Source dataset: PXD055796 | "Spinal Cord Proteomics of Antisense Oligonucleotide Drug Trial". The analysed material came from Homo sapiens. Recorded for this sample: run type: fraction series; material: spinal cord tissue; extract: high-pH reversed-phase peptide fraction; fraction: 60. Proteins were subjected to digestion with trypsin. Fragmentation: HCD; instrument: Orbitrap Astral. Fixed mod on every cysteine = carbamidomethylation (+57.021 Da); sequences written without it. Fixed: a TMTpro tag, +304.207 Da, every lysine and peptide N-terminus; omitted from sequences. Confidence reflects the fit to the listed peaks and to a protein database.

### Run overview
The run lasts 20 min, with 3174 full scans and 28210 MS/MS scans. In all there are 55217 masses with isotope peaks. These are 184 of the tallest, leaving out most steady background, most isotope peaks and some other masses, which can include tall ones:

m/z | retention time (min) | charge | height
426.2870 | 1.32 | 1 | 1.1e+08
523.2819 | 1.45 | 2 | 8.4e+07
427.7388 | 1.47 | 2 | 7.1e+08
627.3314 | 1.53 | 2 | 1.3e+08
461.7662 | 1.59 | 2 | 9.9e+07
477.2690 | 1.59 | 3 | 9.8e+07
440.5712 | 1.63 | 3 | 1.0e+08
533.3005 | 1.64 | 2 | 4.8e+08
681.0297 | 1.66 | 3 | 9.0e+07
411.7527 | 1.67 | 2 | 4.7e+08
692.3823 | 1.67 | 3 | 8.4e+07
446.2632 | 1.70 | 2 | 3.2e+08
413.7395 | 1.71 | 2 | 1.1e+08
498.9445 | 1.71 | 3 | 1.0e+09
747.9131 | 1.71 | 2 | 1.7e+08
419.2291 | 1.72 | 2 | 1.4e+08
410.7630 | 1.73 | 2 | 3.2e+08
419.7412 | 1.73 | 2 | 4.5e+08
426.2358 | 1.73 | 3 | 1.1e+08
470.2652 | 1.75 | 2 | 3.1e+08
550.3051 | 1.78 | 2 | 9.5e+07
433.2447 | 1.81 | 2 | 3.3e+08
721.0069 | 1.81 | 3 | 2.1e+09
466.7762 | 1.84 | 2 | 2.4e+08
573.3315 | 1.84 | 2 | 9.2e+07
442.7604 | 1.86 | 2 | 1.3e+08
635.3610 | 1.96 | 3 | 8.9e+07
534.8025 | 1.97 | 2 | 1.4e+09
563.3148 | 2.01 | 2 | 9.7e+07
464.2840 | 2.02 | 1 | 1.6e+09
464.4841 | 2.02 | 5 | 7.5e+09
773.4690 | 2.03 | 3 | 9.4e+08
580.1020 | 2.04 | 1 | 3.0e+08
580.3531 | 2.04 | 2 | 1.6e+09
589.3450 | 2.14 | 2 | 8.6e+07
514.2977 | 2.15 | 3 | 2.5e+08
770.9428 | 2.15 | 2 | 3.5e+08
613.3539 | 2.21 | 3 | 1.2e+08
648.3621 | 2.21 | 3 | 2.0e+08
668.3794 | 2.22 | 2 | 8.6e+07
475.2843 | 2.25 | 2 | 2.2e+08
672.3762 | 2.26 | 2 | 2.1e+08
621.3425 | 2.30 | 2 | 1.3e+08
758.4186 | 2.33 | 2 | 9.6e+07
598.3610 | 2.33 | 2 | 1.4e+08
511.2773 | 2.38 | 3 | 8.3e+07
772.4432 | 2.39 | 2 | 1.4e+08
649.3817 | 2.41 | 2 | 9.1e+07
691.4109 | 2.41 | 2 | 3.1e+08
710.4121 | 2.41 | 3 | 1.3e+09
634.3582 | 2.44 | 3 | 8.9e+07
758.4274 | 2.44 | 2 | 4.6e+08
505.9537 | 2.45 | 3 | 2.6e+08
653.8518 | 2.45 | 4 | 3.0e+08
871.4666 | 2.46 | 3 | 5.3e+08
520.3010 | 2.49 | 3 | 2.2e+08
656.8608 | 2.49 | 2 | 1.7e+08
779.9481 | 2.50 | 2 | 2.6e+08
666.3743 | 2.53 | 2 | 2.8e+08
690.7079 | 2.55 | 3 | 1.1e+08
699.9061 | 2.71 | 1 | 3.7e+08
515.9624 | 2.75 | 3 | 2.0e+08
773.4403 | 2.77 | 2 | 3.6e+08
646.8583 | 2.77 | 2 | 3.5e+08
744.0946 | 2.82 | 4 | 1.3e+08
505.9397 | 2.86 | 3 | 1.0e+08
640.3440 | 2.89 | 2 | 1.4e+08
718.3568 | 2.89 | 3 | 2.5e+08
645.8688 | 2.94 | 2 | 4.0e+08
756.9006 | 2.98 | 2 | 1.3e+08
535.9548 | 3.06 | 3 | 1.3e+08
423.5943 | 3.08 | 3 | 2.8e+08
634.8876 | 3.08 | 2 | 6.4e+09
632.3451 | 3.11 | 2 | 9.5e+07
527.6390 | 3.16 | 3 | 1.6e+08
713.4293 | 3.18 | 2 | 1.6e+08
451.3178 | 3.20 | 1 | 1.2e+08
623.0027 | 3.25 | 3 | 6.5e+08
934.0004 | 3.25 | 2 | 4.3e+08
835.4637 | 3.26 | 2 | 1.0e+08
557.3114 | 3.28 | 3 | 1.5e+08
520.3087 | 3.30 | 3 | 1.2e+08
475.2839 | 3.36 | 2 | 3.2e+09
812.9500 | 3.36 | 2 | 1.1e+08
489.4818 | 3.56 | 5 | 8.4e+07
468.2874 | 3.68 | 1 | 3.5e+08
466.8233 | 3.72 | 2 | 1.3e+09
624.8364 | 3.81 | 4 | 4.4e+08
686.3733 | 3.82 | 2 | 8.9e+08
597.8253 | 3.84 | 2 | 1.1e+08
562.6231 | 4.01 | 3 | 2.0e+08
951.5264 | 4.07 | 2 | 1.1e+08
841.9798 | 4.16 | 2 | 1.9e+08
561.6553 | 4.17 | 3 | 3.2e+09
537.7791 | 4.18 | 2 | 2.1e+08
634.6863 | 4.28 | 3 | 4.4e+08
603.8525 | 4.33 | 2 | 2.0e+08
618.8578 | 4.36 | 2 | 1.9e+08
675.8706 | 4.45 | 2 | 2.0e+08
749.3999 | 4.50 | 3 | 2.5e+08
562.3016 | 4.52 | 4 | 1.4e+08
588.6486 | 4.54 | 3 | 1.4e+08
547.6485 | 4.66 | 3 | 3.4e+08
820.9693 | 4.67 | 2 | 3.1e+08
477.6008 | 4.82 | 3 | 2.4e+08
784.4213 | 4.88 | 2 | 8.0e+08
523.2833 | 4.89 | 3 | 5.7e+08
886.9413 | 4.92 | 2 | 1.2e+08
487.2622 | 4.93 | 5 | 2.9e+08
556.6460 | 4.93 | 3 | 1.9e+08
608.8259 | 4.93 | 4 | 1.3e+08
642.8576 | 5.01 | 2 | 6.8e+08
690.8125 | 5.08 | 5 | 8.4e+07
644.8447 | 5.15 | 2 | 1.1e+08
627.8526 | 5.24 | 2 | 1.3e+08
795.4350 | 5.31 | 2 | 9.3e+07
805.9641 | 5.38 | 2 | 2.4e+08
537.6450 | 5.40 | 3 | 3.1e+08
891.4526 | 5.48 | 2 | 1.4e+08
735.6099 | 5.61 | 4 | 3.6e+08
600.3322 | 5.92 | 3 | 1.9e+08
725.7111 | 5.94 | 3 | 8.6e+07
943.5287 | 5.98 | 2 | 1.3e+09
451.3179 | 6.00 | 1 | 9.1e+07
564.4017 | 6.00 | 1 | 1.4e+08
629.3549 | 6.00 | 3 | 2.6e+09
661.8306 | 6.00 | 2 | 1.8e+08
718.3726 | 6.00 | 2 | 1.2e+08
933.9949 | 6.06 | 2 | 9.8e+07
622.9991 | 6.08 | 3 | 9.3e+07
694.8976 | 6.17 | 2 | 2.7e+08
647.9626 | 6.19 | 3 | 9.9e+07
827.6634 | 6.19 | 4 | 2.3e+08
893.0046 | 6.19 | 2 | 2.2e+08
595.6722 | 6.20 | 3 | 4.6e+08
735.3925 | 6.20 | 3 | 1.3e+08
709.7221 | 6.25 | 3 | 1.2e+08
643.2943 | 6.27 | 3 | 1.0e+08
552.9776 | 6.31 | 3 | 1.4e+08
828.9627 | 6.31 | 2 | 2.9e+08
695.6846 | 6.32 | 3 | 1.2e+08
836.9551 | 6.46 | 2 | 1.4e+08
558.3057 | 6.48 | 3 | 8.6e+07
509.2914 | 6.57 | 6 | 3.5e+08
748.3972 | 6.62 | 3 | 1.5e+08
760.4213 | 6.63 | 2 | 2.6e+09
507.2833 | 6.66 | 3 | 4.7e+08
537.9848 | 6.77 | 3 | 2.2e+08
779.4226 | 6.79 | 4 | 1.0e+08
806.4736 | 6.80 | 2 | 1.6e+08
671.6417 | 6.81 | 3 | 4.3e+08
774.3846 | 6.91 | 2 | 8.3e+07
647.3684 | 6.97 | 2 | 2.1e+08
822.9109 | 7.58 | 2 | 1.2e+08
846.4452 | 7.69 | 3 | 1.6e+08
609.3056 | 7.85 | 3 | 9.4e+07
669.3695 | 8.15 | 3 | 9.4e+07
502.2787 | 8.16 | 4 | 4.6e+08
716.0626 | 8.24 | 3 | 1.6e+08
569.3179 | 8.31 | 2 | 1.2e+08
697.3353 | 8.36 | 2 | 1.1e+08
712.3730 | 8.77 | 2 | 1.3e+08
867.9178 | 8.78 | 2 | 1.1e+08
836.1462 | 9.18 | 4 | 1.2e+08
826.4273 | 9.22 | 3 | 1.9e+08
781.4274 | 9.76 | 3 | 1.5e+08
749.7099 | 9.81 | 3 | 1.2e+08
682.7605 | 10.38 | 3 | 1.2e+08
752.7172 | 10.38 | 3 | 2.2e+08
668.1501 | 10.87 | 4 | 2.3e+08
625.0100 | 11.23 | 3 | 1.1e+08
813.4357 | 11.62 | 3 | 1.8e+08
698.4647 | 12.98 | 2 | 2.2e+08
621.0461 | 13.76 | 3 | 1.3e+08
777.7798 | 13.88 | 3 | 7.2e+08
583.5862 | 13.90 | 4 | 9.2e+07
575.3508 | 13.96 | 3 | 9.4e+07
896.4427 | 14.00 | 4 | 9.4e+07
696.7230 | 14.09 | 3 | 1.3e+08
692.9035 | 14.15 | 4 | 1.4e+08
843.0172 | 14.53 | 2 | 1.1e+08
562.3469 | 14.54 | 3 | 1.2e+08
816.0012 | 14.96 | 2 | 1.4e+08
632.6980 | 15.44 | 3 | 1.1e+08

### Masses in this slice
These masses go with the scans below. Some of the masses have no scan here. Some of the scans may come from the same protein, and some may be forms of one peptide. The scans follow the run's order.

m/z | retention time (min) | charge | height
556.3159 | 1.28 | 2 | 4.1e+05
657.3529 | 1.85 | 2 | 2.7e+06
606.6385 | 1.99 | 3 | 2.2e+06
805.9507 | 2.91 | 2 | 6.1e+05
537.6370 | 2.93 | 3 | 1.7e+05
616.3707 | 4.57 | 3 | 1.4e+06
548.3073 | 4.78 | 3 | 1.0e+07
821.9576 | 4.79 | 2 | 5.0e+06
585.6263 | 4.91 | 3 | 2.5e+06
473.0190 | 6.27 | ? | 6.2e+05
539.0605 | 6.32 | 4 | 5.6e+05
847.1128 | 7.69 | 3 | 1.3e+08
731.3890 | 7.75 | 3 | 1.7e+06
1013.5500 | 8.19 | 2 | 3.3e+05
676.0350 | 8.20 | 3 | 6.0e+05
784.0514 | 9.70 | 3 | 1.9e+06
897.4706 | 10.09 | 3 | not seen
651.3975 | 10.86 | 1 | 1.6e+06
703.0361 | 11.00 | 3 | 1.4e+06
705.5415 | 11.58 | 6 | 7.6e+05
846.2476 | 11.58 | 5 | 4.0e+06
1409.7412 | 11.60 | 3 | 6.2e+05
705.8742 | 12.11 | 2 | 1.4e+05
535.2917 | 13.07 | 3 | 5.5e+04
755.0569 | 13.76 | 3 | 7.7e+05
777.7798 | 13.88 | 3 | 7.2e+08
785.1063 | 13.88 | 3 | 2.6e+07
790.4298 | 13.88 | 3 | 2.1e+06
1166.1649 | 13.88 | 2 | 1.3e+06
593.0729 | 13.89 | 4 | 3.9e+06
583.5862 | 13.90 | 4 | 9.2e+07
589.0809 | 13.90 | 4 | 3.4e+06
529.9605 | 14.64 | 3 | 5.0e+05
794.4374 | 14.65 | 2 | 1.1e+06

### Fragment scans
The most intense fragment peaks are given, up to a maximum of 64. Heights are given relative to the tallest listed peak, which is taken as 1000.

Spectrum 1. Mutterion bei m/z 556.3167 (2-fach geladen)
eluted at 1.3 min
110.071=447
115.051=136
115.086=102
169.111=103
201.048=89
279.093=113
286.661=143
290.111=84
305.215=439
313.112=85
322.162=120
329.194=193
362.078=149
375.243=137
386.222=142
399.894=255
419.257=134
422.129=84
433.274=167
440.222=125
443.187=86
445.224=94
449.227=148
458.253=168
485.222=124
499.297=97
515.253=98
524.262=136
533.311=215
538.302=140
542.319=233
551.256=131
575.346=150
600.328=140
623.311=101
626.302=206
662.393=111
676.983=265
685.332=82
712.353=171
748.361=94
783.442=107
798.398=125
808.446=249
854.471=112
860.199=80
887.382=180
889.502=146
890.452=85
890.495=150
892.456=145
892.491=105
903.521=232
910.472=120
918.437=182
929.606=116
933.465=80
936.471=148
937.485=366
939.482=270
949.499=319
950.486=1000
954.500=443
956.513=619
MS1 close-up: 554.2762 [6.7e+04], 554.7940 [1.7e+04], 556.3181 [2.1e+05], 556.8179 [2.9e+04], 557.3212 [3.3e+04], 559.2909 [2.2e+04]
Interpretation: GGGVAHGPR
Probability: 90%
Alternatives: none close
Source protein: Large ribosomal subunit protein uL4m (MRPL4, Q9BYD3)
Labelled peaks:
110.071	immonium H
305.215	intact tag
329.194	y3
419.257	b2
449.227	y4-NH3
575.346	b4
783.442	b6

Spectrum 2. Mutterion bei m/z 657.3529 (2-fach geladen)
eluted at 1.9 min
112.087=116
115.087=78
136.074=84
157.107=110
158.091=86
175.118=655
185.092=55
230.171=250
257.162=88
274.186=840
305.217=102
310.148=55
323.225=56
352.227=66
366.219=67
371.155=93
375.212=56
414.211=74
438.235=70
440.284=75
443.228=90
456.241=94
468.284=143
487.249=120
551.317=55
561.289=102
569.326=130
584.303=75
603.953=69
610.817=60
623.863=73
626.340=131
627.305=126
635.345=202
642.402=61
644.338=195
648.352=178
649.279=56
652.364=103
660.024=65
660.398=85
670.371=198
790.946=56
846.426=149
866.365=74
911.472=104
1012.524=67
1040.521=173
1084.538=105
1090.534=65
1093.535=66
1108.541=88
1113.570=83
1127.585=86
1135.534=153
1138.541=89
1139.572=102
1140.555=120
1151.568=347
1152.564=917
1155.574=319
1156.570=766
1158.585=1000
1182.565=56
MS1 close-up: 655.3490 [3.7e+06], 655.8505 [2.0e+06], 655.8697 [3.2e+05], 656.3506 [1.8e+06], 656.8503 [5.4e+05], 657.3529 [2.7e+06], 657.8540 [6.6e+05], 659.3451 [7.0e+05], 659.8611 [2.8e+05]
Interpretation: YTTPSGEVR
Probability: 99%
Alternatives: none close
Source protein: Puromycin-sensitive aminopeptidase-like protein (NPEPPSL1, A6NEC2) (or a close relative)
Labelled peaks:
112.087	immonium R-NH3
136.074	immonium Y
157.107	y1-H2O
158.091	y1-NH3
175.118	y1
257.162	y2-NH3
274.186	y2
371.155	internal PSGE
440.284	a1
443.228	y4-NH3
468.284	b1
551.317	b2-H2O
569.326	b2
627.305	y6-NH3
644.338	y6
648.352	prec-H2O^2
652.364	b3-H2O
670.371	b3
846.426	y8
911.472	b6
1012.524	a7
1040.521	b7
1139.572	b8

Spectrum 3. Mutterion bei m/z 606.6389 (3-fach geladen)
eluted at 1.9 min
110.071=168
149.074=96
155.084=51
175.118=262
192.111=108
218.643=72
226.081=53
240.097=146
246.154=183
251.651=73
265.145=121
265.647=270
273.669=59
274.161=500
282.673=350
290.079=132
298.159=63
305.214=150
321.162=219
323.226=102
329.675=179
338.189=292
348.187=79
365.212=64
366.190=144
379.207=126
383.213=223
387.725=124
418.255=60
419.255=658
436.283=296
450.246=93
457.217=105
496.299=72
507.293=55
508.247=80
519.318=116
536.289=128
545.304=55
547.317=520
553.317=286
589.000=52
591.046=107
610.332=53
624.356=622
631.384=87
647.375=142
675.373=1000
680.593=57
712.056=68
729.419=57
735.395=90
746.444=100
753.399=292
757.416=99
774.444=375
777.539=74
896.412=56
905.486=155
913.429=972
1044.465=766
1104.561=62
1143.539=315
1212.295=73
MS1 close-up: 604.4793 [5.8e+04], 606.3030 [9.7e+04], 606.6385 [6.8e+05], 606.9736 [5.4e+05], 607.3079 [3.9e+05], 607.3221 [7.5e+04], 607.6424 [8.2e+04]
Interpretation: NQQVMCEAGLHAR
Probability: 99%
Alternatives: none close
Source protein: WD repeat and FYVE domain-containing protein 3 (WDFY3, Q8IZQ1)
Labelled peaks:
110.071	immonium H
175.118	y1
192.111	y3^2
246.154	y2
290.079	internal CE
305.214	intact tag
366.190	y3-NH3
379.207	internal AGLH
383.213	y3
419.255	b1
457.217	y8^2
496.299	y4
519.318	a2
536.289	y5-NH3
547.317	b2
553.317	y5
624.356	y6
647.375	a3
675.373	b3
735.395	y7-H2O
746.444	a4
753.399	y7
757.416	b4-NH3
774.444	b4
896.412	y8-NH3
905.486	b5
913.429	y8
1044.465	y9
1143.539	y10

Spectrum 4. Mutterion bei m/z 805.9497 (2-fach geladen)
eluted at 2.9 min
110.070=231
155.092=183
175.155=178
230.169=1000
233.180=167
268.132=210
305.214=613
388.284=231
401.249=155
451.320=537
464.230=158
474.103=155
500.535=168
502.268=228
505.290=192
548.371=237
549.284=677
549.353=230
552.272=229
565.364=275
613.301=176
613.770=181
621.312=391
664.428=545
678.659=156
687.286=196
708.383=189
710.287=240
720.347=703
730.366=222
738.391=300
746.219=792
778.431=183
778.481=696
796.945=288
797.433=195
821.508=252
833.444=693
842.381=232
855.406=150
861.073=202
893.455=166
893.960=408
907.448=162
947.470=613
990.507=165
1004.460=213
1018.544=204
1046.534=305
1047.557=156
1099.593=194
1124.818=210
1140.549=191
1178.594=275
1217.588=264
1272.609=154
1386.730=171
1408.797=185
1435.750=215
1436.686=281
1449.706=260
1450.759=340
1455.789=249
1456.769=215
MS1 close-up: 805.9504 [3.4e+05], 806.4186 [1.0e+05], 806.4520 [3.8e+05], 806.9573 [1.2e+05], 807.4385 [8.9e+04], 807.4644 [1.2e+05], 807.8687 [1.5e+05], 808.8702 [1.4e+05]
Interpretation: EDGNINVNK
Probability: 99%
Alternatives: none close
Source protein: Dihydropyrimidinase-related protein 1 (CRMP1, Q14194)
Labelled peaks:
305.214	intact tag
451.320	y1
549.284	b2
565.364	y2
664.428	y3
720.347	b4
778.481	y4
796.945	prec-H2O^2
797.433	prec-NH3^2
833.444	b5
947.470	b6
1018.544	a7
1046.534	b7

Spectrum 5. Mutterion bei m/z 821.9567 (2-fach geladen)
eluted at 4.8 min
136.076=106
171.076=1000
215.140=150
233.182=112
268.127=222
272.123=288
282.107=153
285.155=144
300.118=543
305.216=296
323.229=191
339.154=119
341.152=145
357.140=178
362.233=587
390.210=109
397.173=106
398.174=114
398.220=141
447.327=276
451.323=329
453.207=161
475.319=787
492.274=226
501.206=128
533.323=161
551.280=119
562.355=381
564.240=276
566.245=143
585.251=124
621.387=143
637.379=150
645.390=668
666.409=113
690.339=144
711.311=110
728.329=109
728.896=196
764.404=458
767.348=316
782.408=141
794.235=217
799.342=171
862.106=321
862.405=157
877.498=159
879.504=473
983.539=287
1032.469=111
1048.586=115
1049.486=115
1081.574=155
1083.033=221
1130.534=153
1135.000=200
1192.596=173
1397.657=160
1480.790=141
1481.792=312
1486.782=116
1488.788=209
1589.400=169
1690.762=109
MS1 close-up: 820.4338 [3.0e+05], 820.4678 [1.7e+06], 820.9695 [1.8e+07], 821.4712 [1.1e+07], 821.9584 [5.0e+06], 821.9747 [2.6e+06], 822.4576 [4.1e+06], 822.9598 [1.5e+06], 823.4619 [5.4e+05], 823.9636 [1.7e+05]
Interpretation: GLSSDLEGEK
Probability: 99%
Alternatives: none close
Source protein: A-kinase anchor protein 12 (AKAP12, Q02952)
Labelled peaks:
305.216	intact tag
362.233	b1
447.327	a2
451.323	y1
475.319	b2
562.355	b3
637.379	y3
764.404	b5
877.498	b6
879.504	y5
1081.574	y7
1192.596	b9

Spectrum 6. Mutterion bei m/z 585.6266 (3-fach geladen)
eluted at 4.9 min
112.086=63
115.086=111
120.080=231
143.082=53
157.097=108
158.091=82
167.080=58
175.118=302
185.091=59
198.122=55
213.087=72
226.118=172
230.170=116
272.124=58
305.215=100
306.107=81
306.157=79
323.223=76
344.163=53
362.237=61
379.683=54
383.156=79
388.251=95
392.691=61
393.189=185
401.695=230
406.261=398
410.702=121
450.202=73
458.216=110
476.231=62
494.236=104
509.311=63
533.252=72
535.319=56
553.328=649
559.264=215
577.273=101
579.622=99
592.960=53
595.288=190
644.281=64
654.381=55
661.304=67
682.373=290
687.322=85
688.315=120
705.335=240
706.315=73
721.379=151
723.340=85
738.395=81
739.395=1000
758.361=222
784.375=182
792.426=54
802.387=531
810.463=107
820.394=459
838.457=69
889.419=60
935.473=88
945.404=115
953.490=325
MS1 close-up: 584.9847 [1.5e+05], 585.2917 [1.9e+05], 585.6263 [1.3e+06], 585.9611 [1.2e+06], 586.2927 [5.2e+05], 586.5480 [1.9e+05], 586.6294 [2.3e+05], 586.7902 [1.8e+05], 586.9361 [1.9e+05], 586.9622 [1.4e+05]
Interpretation: TFEGVDPQT(-18.01)TSMR
Probability: 45%
Alternatives: TFEGVDPQTT(-18.01)SMR 30%; TFEGVD(-18.01)PQTTSMR 5%
Source protein: Rab GDP dissociation inhibitor alpha (GDI1, P31150)
Labelled peaks under the best match:
112.086	immonium R-NH3
120.080	immonium F
157.097	internal GV
158.091	y1-NH3
167.080	internal T(-18.01)T-H2O
175.118	y1
185.091	internal T(-18.01)T
198.122	internal PQ-CO
213.087	internal DP
226.118	internal PQ
272.124	internal GVD
305.215	intact tag
306.157	y2
344.163	y6-H2O^2
392.691	y7-H2O^2
393.189	y3
401.695	y7^2
406.261	b1
450.202	y8-H2O^2
476.231	y4-H2O
494.236	y4
535.319	b2-H2O
553.328	b2
559.264	y5-H2O
577.273	y5
579.622	prec-H2O^3
654.381	a3
682.373	b3
687.322	y6-H2O
688.315	y6-NH3
705.335	y6
721.379	b4-H2O
739.395	b4
784.375	y7-H2O
802.387	y7
810.463	a5
838.457	b5
935.473	b6-H2O
953.490	b6

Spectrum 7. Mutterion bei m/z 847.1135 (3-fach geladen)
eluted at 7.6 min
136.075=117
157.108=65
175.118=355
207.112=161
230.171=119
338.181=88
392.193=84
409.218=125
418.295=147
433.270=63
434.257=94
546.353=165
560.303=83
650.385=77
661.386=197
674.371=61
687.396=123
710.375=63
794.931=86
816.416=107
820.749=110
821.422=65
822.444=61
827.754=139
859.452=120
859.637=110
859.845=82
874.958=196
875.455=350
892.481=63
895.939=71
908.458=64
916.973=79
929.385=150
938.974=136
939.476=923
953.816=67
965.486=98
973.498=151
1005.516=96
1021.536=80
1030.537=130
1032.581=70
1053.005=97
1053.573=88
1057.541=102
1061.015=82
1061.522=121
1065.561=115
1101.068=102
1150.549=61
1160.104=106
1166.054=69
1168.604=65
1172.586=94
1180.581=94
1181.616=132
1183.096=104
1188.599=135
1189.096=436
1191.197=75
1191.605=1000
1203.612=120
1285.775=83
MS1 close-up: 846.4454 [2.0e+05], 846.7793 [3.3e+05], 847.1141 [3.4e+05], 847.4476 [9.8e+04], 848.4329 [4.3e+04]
Interpretation: no confident match
Seems to contain ions of: LQDETNLRLEAENNLAAYR, charge 3, m/z 846.44; its peaks: y1 175.118, y2 338.181, y3 409.218, b3 661.386, y7 821.422, b6 1005.516, y10 1150.549

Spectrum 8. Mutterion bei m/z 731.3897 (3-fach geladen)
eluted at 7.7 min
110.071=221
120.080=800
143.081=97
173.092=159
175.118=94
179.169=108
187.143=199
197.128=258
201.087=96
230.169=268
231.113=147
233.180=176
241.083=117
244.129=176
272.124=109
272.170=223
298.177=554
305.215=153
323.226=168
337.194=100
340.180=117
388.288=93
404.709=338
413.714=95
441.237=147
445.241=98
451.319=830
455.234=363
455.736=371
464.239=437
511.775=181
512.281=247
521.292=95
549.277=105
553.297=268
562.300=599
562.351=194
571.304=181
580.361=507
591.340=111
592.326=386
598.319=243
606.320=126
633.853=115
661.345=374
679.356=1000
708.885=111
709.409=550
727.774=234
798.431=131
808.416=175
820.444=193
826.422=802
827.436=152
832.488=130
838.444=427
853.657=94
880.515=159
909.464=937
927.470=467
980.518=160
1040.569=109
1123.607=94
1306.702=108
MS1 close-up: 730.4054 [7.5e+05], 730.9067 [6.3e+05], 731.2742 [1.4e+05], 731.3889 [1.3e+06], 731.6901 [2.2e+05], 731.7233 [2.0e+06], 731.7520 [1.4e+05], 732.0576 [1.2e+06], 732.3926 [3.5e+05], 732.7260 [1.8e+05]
Interpretation: SEASFTLTAAAEEEK
Probability: 99%
Alternatives: none close
Source protein: A-kinase anchor protein 12 (AKAP12, Q02952)
Labelled peaks:
120.080	immonium F
143.081	internal AA
173.092	internal TA
201.087	internal EA
244.129	internal TAA
272.124	internal AAE
305.215	intact tag
451.319	y1
521.292	b2
562.351	y2-H2O
580.361	y2
592.326	b3
661.345	b4-H2O
679.356	b4
709.409	y3
798.431	a5
808.416	b5-H2O
826.422	b5
827.436	y13-H2O^2
838.444	y4
909.464	b6-H2O
927.470	b6
980.518	y6

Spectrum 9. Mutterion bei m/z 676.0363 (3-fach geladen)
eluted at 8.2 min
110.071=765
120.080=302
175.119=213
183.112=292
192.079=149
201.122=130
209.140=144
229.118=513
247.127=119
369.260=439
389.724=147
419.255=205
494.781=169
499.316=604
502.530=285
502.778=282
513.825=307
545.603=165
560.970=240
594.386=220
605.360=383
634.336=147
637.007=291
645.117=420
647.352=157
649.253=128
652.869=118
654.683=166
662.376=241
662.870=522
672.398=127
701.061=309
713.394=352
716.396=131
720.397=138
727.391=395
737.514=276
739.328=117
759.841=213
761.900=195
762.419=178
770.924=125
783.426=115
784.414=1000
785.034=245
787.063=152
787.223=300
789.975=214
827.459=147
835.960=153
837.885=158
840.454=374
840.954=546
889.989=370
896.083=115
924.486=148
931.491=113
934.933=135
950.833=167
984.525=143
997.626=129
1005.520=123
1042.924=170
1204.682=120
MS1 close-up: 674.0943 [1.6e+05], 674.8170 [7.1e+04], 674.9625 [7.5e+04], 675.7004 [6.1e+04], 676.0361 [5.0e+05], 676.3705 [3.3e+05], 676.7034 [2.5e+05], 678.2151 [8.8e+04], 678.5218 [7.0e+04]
Interpretation: KPYPDDENLVEV
Probability: 99%
Alternatives: none close
Source protein: Puromycin-sensitive aminopeptidase-like protein (NPEPPSL1, A6NEC2) (or a close relative)
Labelled peaks:
229.118	y2-H2O
247.127	y2
369.260	b1^2
499.316	b3^2
605.360	b5^2
662.870	b6^2
727.391	b7^2
737.514	b1
784.414	b8^2
840.954	b9^2
997.626	b3

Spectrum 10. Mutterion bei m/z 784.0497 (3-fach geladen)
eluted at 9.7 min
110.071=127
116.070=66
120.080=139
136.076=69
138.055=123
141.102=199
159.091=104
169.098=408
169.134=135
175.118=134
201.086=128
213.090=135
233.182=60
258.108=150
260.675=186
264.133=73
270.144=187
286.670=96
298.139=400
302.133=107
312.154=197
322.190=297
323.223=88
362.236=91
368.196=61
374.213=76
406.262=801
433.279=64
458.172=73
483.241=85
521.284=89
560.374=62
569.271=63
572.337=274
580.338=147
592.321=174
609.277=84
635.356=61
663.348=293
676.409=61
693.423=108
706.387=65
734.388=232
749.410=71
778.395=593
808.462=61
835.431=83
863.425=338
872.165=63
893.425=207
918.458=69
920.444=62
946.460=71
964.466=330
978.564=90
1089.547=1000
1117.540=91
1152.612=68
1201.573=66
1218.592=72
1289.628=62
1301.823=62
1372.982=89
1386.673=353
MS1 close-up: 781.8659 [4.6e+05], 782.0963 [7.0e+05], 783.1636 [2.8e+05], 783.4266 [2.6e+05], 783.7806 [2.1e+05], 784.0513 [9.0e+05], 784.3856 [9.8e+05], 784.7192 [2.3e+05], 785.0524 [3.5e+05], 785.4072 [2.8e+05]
Interpretation: TPCAETPAEPVDWAFAQR
Probability: 99%
Alternatives: none close
Source protein: Kinesin-like protein KIF1A (KIF1A, Q12756)
Labelled peaks:
120.080	immonium F
141.102	internal PA-CO
159.091	immonium W
169.098	internal PA
175.118	y1
201.086	internal AE
270.144	internal TPA
298.139	internal PAE
302.133	internal AET
312.154	internal PVD
374.213	y3
406.262	b1
458.172	internal PCAE
521.284	y4
569.271	internal PVDWA
592.321	y5
635.356	a3
663.348	b3
706.387	a4
734.388	b4
778.395	y6
835.431	a5
863.425	b5
893.425	y7
946.460	b6-H2O
964.466	b6
1089.547	y9
1201.573	y10-NH3
1218.592	y10
1289.628	y11
1386.673	y12

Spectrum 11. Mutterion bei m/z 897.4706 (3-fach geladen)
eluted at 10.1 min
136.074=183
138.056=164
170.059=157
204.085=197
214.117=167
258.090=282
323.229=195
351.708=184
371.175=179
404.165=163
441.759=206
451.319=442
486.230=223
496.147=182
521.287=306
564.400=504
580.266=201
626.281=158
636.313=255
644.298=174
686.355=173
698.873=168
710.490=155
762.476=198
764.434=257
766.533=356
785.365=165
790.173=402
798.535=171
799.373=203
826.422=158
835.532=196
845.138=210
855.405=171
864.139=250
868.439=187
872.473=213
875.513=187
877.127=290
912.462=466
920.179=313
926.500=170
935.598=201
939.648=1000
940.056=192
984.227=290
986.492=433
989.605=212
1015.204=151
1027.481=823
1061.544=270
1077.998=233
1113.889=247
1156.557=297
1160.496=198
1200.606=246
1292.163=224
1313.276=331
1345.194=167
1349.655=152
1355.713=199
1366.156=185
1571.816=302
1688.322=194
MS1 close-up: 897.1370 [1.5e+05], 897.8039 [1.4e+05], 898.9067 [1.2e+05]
Interpretation: TDDYLDQPCLETVN(+0.98)RIK at M+1
Probability: 70%
Alternatives: none close
Source protein: Rab GDP dissociation inhibitor alpha (GDI1, P31150), if the peptide is right
Labelled peaks:
136.074	immonium Y
371.175	internal PCL
451.319	y1
521.287	b2
564.400	y2
636.313	b3
799.373	b4
835.532	y4
912.462	b5
1027.481	b6
1345.194	prec^2

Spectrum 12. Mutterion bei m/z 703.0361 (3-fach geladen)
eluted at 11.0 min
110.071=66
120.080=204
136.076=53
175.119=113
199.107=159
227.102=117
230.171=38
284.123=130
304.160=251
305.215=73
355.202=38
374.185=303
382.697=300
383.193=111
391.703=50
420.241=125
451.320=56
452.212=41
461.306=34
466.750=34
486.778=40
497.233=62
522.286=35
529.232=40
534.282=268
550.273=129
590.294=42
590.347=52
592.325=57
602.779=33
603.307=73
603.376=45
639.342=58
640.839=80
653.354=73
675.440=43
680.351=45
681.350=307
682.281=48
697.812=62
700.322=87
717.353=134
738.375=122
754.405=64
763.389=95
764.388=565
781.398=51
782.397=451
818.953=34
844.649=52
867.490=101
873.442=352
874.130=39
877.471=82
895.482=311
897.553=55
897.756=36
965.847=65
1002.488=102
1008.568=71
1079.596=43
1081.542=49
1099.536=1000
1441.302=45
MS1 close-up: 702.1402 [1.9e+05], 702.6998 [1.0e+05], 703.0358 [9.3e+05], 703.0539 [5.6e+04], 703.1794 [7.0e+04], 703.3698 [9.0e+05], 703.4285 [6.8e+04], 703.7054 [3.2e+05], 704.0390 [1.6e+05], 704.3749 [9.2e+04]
Interpretation: DNFTLIPEGVNGIEER
Probability: 99%
Alternatives: none close
Source protein: Dihydropyrimidinase-related protein 1 (CRMP1, Q14194)
Labelled peaks:
120.080	immonium F
175.119	y1
199.107	internal PE-CO
227.102	internal PE
284.123	internal PEG
304.160	y2
305.215	intact tag
383.193	internal PEGV
420.241	b1
497.233	internal PEGVN
534.282	b2
550.273	y10^2
603.307	y5
653.354	a3
681.350	b3
700.322	y6-NH3
717.353	y6
754.405	a4
764.388	b4-H2O
782.397	b4
867.490	a5
873.442	y8
877.471	b5-H2O
895.482	b5
1002.488	y9
1008.568	b6
1099.536	y10

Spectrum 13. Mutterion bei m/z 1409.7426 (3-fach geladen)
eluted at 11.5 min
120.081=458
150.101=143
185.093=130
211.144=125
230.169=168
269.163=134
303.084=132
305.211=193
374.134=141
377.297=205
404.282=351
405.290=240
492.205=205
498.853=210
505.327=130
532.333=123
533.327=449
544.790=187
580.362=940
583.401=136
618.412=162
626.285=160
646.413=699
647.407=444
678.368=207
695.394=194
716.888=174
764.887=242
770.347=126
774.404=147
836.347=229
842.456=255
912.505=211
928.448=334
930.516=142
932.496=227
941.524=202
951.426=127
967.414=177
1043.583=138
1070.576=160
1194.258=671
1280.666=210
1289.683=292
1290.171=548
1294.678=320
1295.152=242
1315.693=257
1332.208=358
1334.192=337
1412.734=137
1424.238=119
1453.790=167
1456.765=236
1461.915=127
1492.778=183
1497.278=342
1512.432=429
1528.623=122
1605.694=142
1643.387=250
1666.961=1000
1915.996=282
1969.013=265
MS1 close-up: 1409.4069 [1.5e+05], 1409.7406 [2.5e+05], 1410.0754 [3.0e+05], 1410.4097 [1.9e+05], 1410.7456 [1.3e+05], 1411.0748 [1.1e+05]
Interpretation: VELPSEEQVSGSQGPSEEKPAPLATEVFDEK at M+1
Probability: 90%
Alternatives: none close
Source protein: A-kinase anchor protein 12 (AKAP12, Q02952)
Labelled peaks:
120.081	immonium F
305.211	intact tag
404.282	b1
505.327	a2
533.327	b2
580.362	y2
618.412	a3
646.413	b3
678.368	y9^2
695.394	y3
842.456	y4
941.524	y5
1070.576	y6
1294.678	b19-H2O^2
1295.152	b19-NH3^2
1315.693	b9
1332.208	y19-NH3^2
1412.734	y21^2
1492.778	b23^2
1497.278	y23-NH3^2

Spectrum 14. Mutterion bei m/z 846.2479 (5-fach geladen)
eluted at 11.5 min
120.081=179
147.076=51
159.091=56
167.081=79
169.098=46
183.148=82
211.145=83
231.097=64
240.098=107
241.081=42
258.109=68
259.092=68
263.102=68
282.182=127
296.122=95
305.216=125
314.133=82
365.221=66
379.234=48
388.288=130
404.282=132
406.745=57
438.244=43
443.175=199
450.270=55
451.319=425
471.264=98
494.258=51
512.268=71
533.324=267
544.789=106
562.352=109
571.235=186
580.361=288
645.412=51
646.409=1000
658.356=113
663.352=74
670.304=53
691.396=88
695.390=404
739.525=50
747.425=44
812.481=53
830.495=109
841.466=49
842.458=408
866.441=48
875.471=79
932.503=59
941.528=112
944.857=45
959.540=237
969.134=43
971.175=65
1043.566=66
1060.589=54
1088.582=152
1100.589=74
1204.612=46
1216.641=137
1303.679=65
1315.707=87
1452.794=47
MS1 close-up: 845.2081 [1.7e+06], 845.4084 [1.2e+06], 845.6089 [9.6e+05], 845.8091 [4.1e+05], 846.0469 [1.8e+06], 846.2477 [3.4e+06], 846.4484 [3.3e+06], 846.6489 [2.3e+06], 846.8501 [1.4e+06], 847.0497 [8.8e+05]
Interpretation: VELPSEEQVSGSQGPSEEKPAPLATEVFDEK at M+1
Probability: 99%
Alternatives: none close
Source protein: A-kinase anchor protein 12 (AKAP12, Q02952)
Labelled peaks:
120.081	immonium F
169.098	internal PA
183.148	internal LP-CO
211.145	internal LP
231.097	internal TE
240.098	internal EQ-H2O
241.081	internal EE-H2O
258.109	internal EQ
259.092	internal EE
263.102	internal FD
282.182	internal APL
296.122	internal PSE-H2O
305.216	intact tag
314.133	internal PSE
379.234	internal PAPL
404.282	b1
443.175	internal PSEE
450.270	internal PAPLA
451.319	y1
471.264	y5^2
512.268	internal PLATE
533.324	b2
562.352	y2-H2O
571.235	internal PSEEQ
580.361	y2
646.409	b3
670.304	internal PSEEQV
691.396	internal EEK
695.390	y3
812.481	b5-H2O
830.495	b5
842.458	y4
941.528	y5
959.540	b6
971.175	y22^3
1060.589	a7
1088.582	b7
1216.641	b8
1303.679	b19^2
1315.707	b9
1452.794	y10

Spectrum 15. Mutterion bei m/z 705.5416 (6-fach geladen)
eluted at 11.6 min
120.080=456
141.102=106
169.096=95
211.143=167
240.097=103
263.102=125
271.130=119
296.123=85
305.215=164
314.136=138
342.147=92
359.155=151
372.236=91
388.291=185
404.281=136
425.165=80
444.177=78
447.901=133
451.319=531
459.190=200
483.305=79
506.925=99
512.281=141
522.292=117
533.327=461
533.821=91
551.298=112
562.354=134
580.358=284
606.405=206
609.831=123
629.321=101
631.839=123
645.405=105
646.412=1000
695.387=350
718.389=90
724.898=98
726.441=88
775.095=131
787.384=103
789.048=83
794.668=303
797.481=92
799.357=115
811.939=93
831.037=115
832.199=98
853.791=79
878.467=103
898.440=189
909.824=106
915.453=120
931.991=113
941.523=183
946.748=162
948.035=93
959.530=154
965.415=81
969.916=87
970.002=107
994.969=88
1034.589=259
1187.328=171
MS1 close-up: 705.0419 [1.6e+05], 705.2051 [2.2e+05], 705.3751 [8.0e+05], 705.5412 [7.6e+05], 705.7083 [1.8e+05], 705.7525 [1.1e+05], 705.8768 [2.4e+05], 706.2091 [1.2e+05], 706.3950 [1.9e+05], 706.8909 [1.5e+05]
Interpretation: VELPSEEQVSGSQGPSEEKPAPLATEVFDEK at M+2
Probability: 90%
Alternatives: none close
Source protein: A-kinase anchor protein 12 (AKAP12, Q02952)
Labelled peaks:
120.080	immonium F
296.123	internal PSE-H2O
305.215	intact tag
314.136	internal PSE
404.281	b1
451.319	y1
533.327	b2
562.354	y2-H2O
580.358	y2
646.412	b3
695.387	y3
718.389	y10-NH3^2
941.523	y5
959.530	b6

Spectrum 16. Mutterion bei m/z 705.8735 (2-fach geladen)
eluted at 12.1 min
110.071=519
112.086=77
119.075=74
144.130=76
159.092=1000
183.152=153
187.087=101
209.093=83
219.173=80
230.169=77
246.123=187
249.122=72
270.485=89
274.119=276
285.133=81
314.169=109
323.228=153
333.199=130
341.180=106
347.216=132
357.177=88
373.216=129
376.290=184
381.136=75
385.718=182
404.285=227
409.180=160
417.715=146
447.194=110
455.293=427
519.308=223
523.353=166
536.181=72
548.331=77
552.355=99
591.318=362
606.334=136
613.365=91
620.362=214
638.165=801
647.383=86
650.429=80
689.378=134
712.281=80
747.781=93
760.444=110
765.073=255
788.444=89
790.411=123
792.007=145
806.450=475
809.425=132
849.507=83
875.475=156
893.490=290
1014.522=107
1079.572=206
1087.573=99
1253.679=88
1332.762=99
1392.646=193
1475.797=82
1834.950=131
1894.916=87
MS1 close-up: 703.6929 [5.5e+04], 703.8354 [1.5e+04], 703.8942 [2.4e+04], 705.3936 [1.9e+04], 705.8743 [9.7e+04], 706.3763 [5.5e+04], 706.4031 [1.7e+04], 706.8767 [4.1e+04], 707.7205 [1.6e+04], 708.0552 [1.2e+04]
Interpretation: VDTSVSWEAL
Probability: 99%
Alternatives: none close
Source protein: A-kinase anchor protein 12 (AKAP12, Q02952)
Labelled peaks:
159.092	immonium W
314.169	y3-H2O
376.290	a1
404.285	b1
519.308	b2
620.362	b3
689.378	b4-H2O
788.444	b5-H2O
806.450	b5
875.475	b6-H2O
893.490	b6
1079.572	b7

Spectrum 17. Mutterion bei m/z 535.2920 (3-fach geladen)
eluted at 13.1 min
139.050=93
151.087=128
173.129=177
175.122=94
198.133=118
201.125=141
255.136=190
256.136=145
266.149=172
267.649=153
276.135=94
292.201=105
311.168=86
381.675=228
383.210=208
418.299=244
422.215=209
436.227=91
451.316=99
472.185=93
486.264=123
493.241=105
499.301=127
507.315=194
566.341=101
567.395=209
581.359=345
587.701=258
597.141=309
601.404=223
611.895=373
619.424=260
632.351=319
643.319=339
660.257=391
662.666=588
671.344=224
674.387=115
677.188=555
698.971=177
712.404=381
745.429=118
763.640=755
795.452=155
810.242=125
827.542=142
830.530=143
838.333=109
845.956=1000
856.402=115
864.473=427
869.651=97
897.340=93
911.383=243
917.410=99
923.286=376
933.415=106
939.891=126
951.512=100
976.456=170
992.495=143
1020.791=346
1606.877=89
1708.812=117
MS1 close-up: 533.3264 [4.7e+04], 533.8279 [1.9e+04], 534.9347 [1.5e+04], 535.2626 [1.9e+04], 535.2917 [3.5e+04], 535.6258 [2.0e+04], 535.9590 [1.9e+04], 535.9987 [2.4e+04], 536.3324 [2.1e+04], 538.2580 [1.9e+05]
Interpretation: LYMM(+15.99)LPVFNR
Probability: 90%
Alternatives: none close
Source protein: WD repeat and FYVE domain-containing protein 3 (WDFY3, Q8IZQ1)
Labelled peaks:
175.122	y1
418.299	b1
436.227	y3
581.359	b2
632.351	y5
712.404	b3
745.429	y6

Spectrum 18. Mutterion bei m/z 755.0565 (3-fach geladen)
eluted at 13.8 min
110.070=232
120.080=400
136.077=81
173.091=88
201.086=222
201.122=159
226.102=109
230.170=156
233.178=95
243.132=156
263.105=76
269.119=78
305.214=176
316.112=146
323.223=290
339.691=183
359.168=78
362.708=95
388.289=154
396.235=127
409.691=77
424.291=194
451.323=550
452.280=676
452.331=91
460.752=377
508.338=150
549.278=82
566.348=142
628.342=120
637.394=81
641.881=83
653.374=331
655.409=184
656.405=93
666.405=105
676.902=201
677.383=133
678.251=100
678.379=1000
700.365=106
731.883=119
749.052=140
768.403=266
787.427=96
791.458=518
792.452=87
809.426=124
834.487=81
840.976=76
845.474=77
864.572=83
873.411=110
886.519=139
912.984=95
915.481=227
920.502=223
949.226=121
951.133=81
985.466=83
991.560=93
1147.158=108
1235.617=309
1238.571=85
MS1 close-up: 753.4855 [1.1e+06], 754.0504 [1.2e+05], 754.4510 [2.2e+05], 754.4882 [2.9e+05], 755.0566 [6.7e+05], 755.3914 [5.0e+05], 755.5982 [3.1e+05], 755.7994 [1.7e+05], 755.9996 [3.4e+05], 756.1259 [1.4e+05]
Interpretation: FPELEAEDIFDSDK
Probability: 99%
Alternatives: none close
Source protein: Calmin (CLMN, Q96JQ2)
Labelled peaks:
120.080	immonium F
173.091	internal EA-CO
201.086	internal EA
243.132	internal EL
263.105	internal FD
305.214	intact tag
316.112	internal AED
424.291	a1
451.323	y1
452.280	b1
566.348	y2
653.374	y3
678.379	b3
749.052	prec-H2O^3
768.403	y4
791.458	b4
915.481	y5
920.502	b5
991.560	b6
1235.617	b8

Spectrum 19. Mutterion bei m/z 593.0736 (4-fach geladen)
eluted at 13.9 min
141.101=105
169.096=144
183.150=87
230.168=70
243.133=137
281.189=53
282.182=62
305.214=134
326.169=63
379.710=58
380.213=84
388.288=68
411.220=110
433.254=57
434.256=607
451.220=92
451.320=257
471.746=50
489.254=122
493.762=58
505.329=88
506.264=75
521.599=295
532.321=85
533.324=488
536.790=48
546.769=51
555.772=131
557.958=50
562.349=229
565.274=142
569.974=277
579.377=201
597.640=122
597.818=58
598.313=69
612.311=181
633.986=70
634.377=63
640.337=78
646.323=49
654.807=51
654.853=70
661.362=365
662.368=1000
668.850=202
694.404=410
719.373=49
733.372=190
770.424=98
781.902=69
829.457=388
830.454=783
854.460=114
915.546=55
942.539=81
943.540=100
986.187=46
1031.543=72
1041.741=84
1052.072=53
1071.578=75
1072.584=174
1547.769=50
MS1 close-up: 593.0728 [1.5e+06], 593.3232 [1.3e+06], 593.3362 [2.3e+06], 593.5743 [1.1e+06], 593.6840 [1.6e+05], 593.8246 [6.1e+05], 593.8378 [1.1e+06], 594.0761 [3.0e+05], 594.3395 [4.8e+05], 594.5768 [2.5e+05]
Interpretation: EVEPALELLEPIDQK + a calcium ion in place of two protons (+37.947 Da) (site open)
Probability: 90%
Alternatives: none close
Source protein: Rab GDP dissociation inhibitor alpha (GDI1, P31150)
Labelled peaks:
141.101	internal PA-CO
169.096	internal PA
243.133	internal LE
282.182	internal PAL
305.214	intact tag
326.169	internal VEP
411.220	internal EPAL
434.256	b1
451.320	y1
505.329	a2
533.324	b2
562.349	y2-NH3
579.377	y2
634.377	a3
662.368	b3
694.404	y3
830.454	b5
854.460	y12^2
915.546	a6
943.540	b6
1072.584	b7

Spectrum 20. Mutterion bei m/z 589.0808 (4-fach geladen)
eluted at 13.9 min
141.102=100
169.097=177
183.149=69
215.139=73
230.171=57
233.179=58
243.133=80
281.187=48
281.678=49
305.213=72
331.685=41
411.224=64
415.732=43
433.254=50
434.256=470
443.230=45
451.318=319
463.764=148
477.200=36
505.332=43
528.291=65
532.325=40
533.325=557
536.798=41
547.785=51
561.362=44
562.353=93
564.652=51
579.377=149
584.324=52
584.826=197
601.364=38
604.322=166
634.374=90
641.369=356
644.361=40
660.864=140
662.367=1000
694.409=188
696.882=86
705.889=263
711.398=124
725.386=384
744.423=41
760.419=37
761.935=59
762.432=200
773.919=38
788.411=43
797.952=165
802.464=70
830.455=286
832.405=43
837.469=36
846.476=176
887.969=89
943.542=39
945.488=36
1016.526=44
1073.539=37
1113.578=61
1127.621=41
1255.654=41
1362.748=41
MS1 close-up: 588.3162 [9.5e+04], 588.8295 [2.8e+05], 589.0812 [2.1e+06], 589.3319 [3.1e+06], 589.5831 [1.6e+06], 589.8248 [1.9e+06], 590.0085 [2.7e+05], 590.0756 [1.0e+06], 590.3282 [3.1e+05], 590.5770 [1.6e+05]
Relative to scan 19, this peptide measures about 15.97 Da lighter. The peaks in common include scan 19's b1, b2, b3, b5, b6, y1, y2 and y3. Moved by the same mass, divided by the ion's charge: scan 19's y12^2 to 846.476.
Interpretation: EVEPALELLEPIDQK with a sodium ion in place of a proton (+21.982 Da) (unlocalised)
Probability: 90%
Alternatives: none close
Source protein: Rab GDP dissociation inhibitor alpha (GDI1, P31150)
Labelled peaks:
141.102	internal PA-CO
169.097	internal PA
215.139	internal LE-CO
243.133	internal LE
281.678	y2-NH3^2
305.213	intact tag
411.224	internal EPAL
434.256	b1
451.318	y1
505.332	a2
528.291	y6^2
533.325	b2
561.362	y2-H2O
562.353	y2-NH3
579.377	y2
584.826	y7^2
634.374	a3
641.369	y8^2
644.361	b3-H2O
662.367	b3
694.409	y3
696.882	y9-H2O^2
705.889	y9^2
762.432	y10^2
797.952	y11^2
802.464	a5
830.455	b5
837.469	y12-H2O^2
846.476	y12^2
943.542	b6

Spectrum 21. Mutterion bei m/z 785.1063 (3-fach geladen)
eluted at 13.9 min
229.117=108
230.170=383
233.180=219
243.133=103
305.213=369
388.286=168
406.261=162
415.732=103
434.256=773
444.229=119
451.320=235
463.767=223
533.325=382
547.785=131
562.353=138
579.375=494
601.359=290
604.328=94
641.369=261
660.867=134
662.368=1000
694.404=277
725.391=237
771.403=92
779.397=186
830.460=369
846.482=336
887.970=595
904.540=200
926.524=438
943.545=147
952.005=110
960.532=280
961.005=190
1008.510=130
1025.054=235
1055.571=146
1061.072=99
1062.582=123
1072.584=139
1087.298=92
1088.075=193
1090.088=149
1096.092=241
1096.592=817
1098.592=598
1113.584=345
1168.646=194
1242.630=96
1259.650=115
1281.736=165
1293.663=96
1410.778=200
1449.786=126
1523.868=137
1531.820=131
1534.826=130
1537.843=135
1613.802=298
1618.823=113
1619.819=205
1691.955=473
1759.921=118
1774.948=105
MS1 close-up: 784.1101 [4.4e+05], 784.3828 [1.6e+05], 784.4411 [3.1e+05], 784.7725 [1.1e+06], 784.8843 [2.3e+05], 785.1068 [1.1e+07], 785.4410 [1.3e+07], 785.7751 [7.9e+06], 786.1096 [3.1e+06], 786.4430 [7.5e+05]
Same neutral mass as scan 20, at another charge and at about the same time. A modification may sit on another residue here, which would move the fragments between the two sites. The peaks in common include that scan's b2, b3, b5, b6, y1, y2, y8^2 and y12^2.
Interpretation: EVEPALELLEPIDQK plus a sodium ion in place of a proton (+21.982 Da), site not determined
Probability: 90%
Alternatives: none close
Source protein: Rab GDP dissociation inhibitor alpha (GDI1, P31150)
Labelled peaks:
229.117	internal VE
243.133	internal LE
305.213	intact tag
406.261	a1
434.256	b1
451.320	y1
463.767	y5^2
533.325	b2
562.353	y2-NH3
579.375	y2
641.369	y8^2
662.368	b3
830.460	b5
846.482	y12^2
926.524	y5
943.545	b6
960.532	y14^2
1055.571	y6
1072.584	b7
1168.646	y7
1281.736	y8
1410.778	y9
1523.868	y10
1691.955	y12
1774.948	b13

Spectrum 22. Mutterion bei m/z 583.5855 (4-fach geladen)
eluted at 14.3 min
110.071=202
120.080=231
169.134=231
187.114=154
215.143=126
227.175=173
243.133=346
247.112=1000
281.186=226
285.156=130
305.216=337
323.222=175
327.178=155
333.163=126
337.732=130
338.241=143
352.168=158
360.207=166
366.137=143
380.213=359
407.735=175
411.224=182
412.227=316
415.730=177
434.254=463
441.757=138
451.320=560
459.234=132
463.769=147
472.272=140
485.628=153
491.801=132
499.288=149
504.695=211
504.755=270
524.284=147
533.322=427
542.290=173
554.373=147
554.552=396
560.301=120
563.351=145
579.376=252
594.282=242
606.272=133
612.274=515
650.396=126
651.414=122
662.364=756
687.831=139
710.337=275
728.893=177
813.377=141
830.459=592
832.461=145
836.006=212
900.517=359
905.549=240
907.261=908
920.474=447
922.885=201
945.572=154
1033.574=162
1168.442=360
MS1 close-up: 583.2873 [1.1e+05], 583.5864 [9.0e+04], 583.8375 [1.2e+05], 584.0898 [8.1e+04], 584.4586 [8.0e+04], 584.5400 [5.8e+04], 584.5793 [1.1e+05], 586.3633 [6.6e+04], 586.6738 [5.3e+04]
Compared with scan 20, this peptide measures about 21.98 Da lighter. The peaks in common include scan 20's b1, b2, b3, b5, y1 and y2.
Interpretation: EVEPALELLEPIDQK
Probability: 99%
Alternatives: none close
Source protein: Rab GDP dissociation inhibitor alpha (GDI1, P31150)
Labelled peaks:
434.254	b1
451.320	y1
533.322	b2
579.376	y2
662.364	b3
830.459	b5
1033.574	y6

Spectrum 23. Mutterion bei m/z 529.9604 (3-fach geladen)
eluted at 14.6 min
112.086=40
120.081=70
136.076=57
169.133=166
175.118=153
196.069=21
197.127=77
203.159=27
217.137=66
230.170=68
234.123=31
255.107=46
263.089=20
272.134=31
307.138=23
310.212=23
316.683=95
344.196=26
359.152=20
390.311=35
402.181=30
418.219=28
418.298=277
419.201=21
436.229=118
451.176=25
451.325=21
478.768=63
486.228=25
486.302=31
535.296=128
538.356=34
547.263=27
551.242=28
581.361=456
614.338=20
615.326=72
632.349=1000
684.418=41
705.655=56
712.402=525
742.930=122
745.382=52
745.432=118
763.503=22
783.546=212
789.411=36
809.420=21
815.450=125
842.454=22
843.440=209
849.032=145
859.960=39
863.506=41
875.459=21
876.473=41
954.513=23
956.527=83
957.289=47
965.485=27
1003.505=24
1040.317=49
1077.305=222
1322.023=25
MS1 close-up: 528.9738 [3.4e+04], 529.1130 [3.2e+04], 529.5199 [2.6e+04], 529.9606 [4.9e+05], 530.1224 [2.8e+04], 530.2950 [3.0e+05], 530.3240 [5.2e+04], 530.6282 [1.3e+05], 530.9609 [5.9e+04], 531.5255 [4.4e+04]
Relative to scan 17, the neutral mass is about 15.99 Da lighter. The peaks in common include scan 17's b1, b2, b3, y1, y3, y5 and y6.
Interpretation: LYMMLPVFNR
Probability: 99%
Alternatives: none close
Source protein: WD repeat and FYVE domain-containing protein 3 (WDFY3, Q8IZQ1)
Labelled peaks:
112.086	immonium R-NH3
120.081	immonium F
136.076	immonium Y
169.133	internal PV-CO
175.118	y1
197.127	internal PV
263.089	internal MM
272.134	y2-NH3
310.212	internal LPV
344.196	internal PVF
418.219	y3-H2O
418.298	b1
419.201	y3-NH3
436.229	y3
535.296	y4
581.361	b2
615.326	y5-NH3
632.349	y5
712.402	b3
745.432	y6
815.450	a4
843.440	b4
876.473	y7
956.527	b5

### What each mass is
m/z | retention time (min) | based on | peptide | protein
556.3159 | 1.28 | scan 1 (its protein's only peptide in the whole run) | GGGVAHGPR | MRPL4 (rests on one peptide)
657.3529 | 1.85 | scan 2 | YTTPSGEVR | NPEPPSL1 (or a close relative)
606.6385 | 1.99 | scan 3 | NQQVMCEAGLHAR | WDFY3
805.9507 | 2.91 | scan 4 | EDGNINVNK | CRMP1
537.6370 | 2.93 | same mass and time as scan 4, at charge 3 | EDGNINVNK | CRMP1
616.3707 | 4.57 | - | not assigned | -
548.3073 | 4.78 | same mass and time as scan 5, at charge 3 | GLSSDLEGEK | AKAP12
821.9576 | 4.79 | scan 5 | GLSSDLEGEK | AKAP12
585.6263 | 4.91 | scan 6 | TFEGVDPQT(-18.01)TSMR (site uncertain) | GDI1
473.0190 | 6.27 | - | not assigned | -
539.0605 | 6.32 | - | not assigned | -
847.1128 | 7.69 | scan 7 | not assigned | -
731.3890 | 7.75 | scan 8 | SEASFTLTAAAEEEK | AKAP12
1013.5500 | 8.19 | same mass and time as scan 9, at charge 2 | KPYPDDENLVEV | NPEPPSL1 (or a close relative)
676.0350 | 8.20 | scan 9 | KPYPDDENLVEV | NPEPPSL1 (or a close relative)
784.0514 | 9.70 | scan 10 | TPCAETPAEPVDWAFAQR | KIF1A
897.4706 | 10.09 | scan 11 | TDDYLDQPCLETVN(+0.98)RIK at M+1 (uncertain) | GDI1, if the peptide is right
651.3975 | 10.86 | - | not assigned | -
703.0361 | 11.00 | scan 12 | DNFTLIPEGVNGIEER | CRMP1
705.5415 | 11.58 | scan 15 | VELPSEEQVSGSQGPSEEKPAPLATEVFDEK at M+2 | AKAP12
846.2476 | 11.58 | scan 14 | VELPSEEQVSGSQGPSEEKPAPLATEVFDEK at M+1 | AKAP12
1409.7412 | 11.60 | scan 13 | VELPSEEQVSGSQGPSEEKPAPLATEVFDEK at M+1 | AKAP12
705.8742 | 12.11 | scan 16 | VDTSVSWEAL | AKAP12
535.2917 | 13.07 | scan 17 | LYMM(+15.99)LPVFNR | WDFY3
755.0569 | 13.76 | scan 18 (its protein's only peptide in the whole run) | FPELEAEDIFDSDK | CLMN (rests on one peptide)
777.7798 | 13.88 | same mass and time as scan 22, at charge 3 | EVEPALELLEPIDQK | GDI1
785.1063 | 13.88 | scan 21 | EVEPALELLEPIDQK + a sodium ion in place of a proton (+21.982 Da) (site open) | GDI1
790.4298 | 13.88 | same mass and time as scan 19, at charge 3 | EVEPALELLEPIDQK with a calcium ion in place of two protons (+37.947 Da); the site is not settled | GDI1
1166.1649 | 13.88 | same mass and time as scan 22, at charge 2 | EVEPALELLEPIDQK | GDI1
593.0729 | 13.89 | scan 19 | EVEPALELLEPIDQK and a calcium ion in place of two protons (+37.947 Da), position not fixed by the fragments | GDI1
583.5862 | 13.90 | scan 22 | EVEPALELLEPIDQK | GDI1
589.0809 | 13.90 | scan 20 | EVEPALELLEPIDQK, carrying a sodium ion in place of a proton (+21.982 Da) at an undetermined site | GDI1
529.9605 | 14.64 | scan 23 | LYMMLPVFNR | WDFY3
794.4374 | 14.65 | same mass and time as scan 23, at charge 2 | LYMMLPVFNR | WDFY3

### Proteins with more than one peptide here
- Scans 2 and 9: 2 peptides of Puromycin-sensitive aminopeptidase-like protein (NPEPPSL1, A6NEC2). These scans cover residues 164-172 and 222-233 of its 478 residues. Each could also come from a close relative.
- Scans 3, 17 and 23: 2 peptides of WD repeat and FYVE domain-containing protein 3 (WDFY3, Q8IZQ1). These scans cover residues 51-60 and 891-903 of its 3526 residues.
- Scans 4 and 12: 2 peptides of Dihydropyrimidinase-related protein 1 (CRMP1, Q14194). These scans cover residues 346-361 and 455-463 of its 572 residues.
- Scans 5, 8, 13, 14, 15 and 16: 4 peptides of A-kinase anchor protein 12 (AKAP12, Q02952). These scans cover residues 377-407, 673-682, 1415-1429 and 1495-1504 of its 1782 residues.
- Scans 6, 19, 20, 21 and 22: 2 peptides of Rab GDP dissociation inhibitor alpha (GDI1, P31150). These scans cover residues 157-169 and 365-379 of its 447 residues. Scan 11 may belong here too.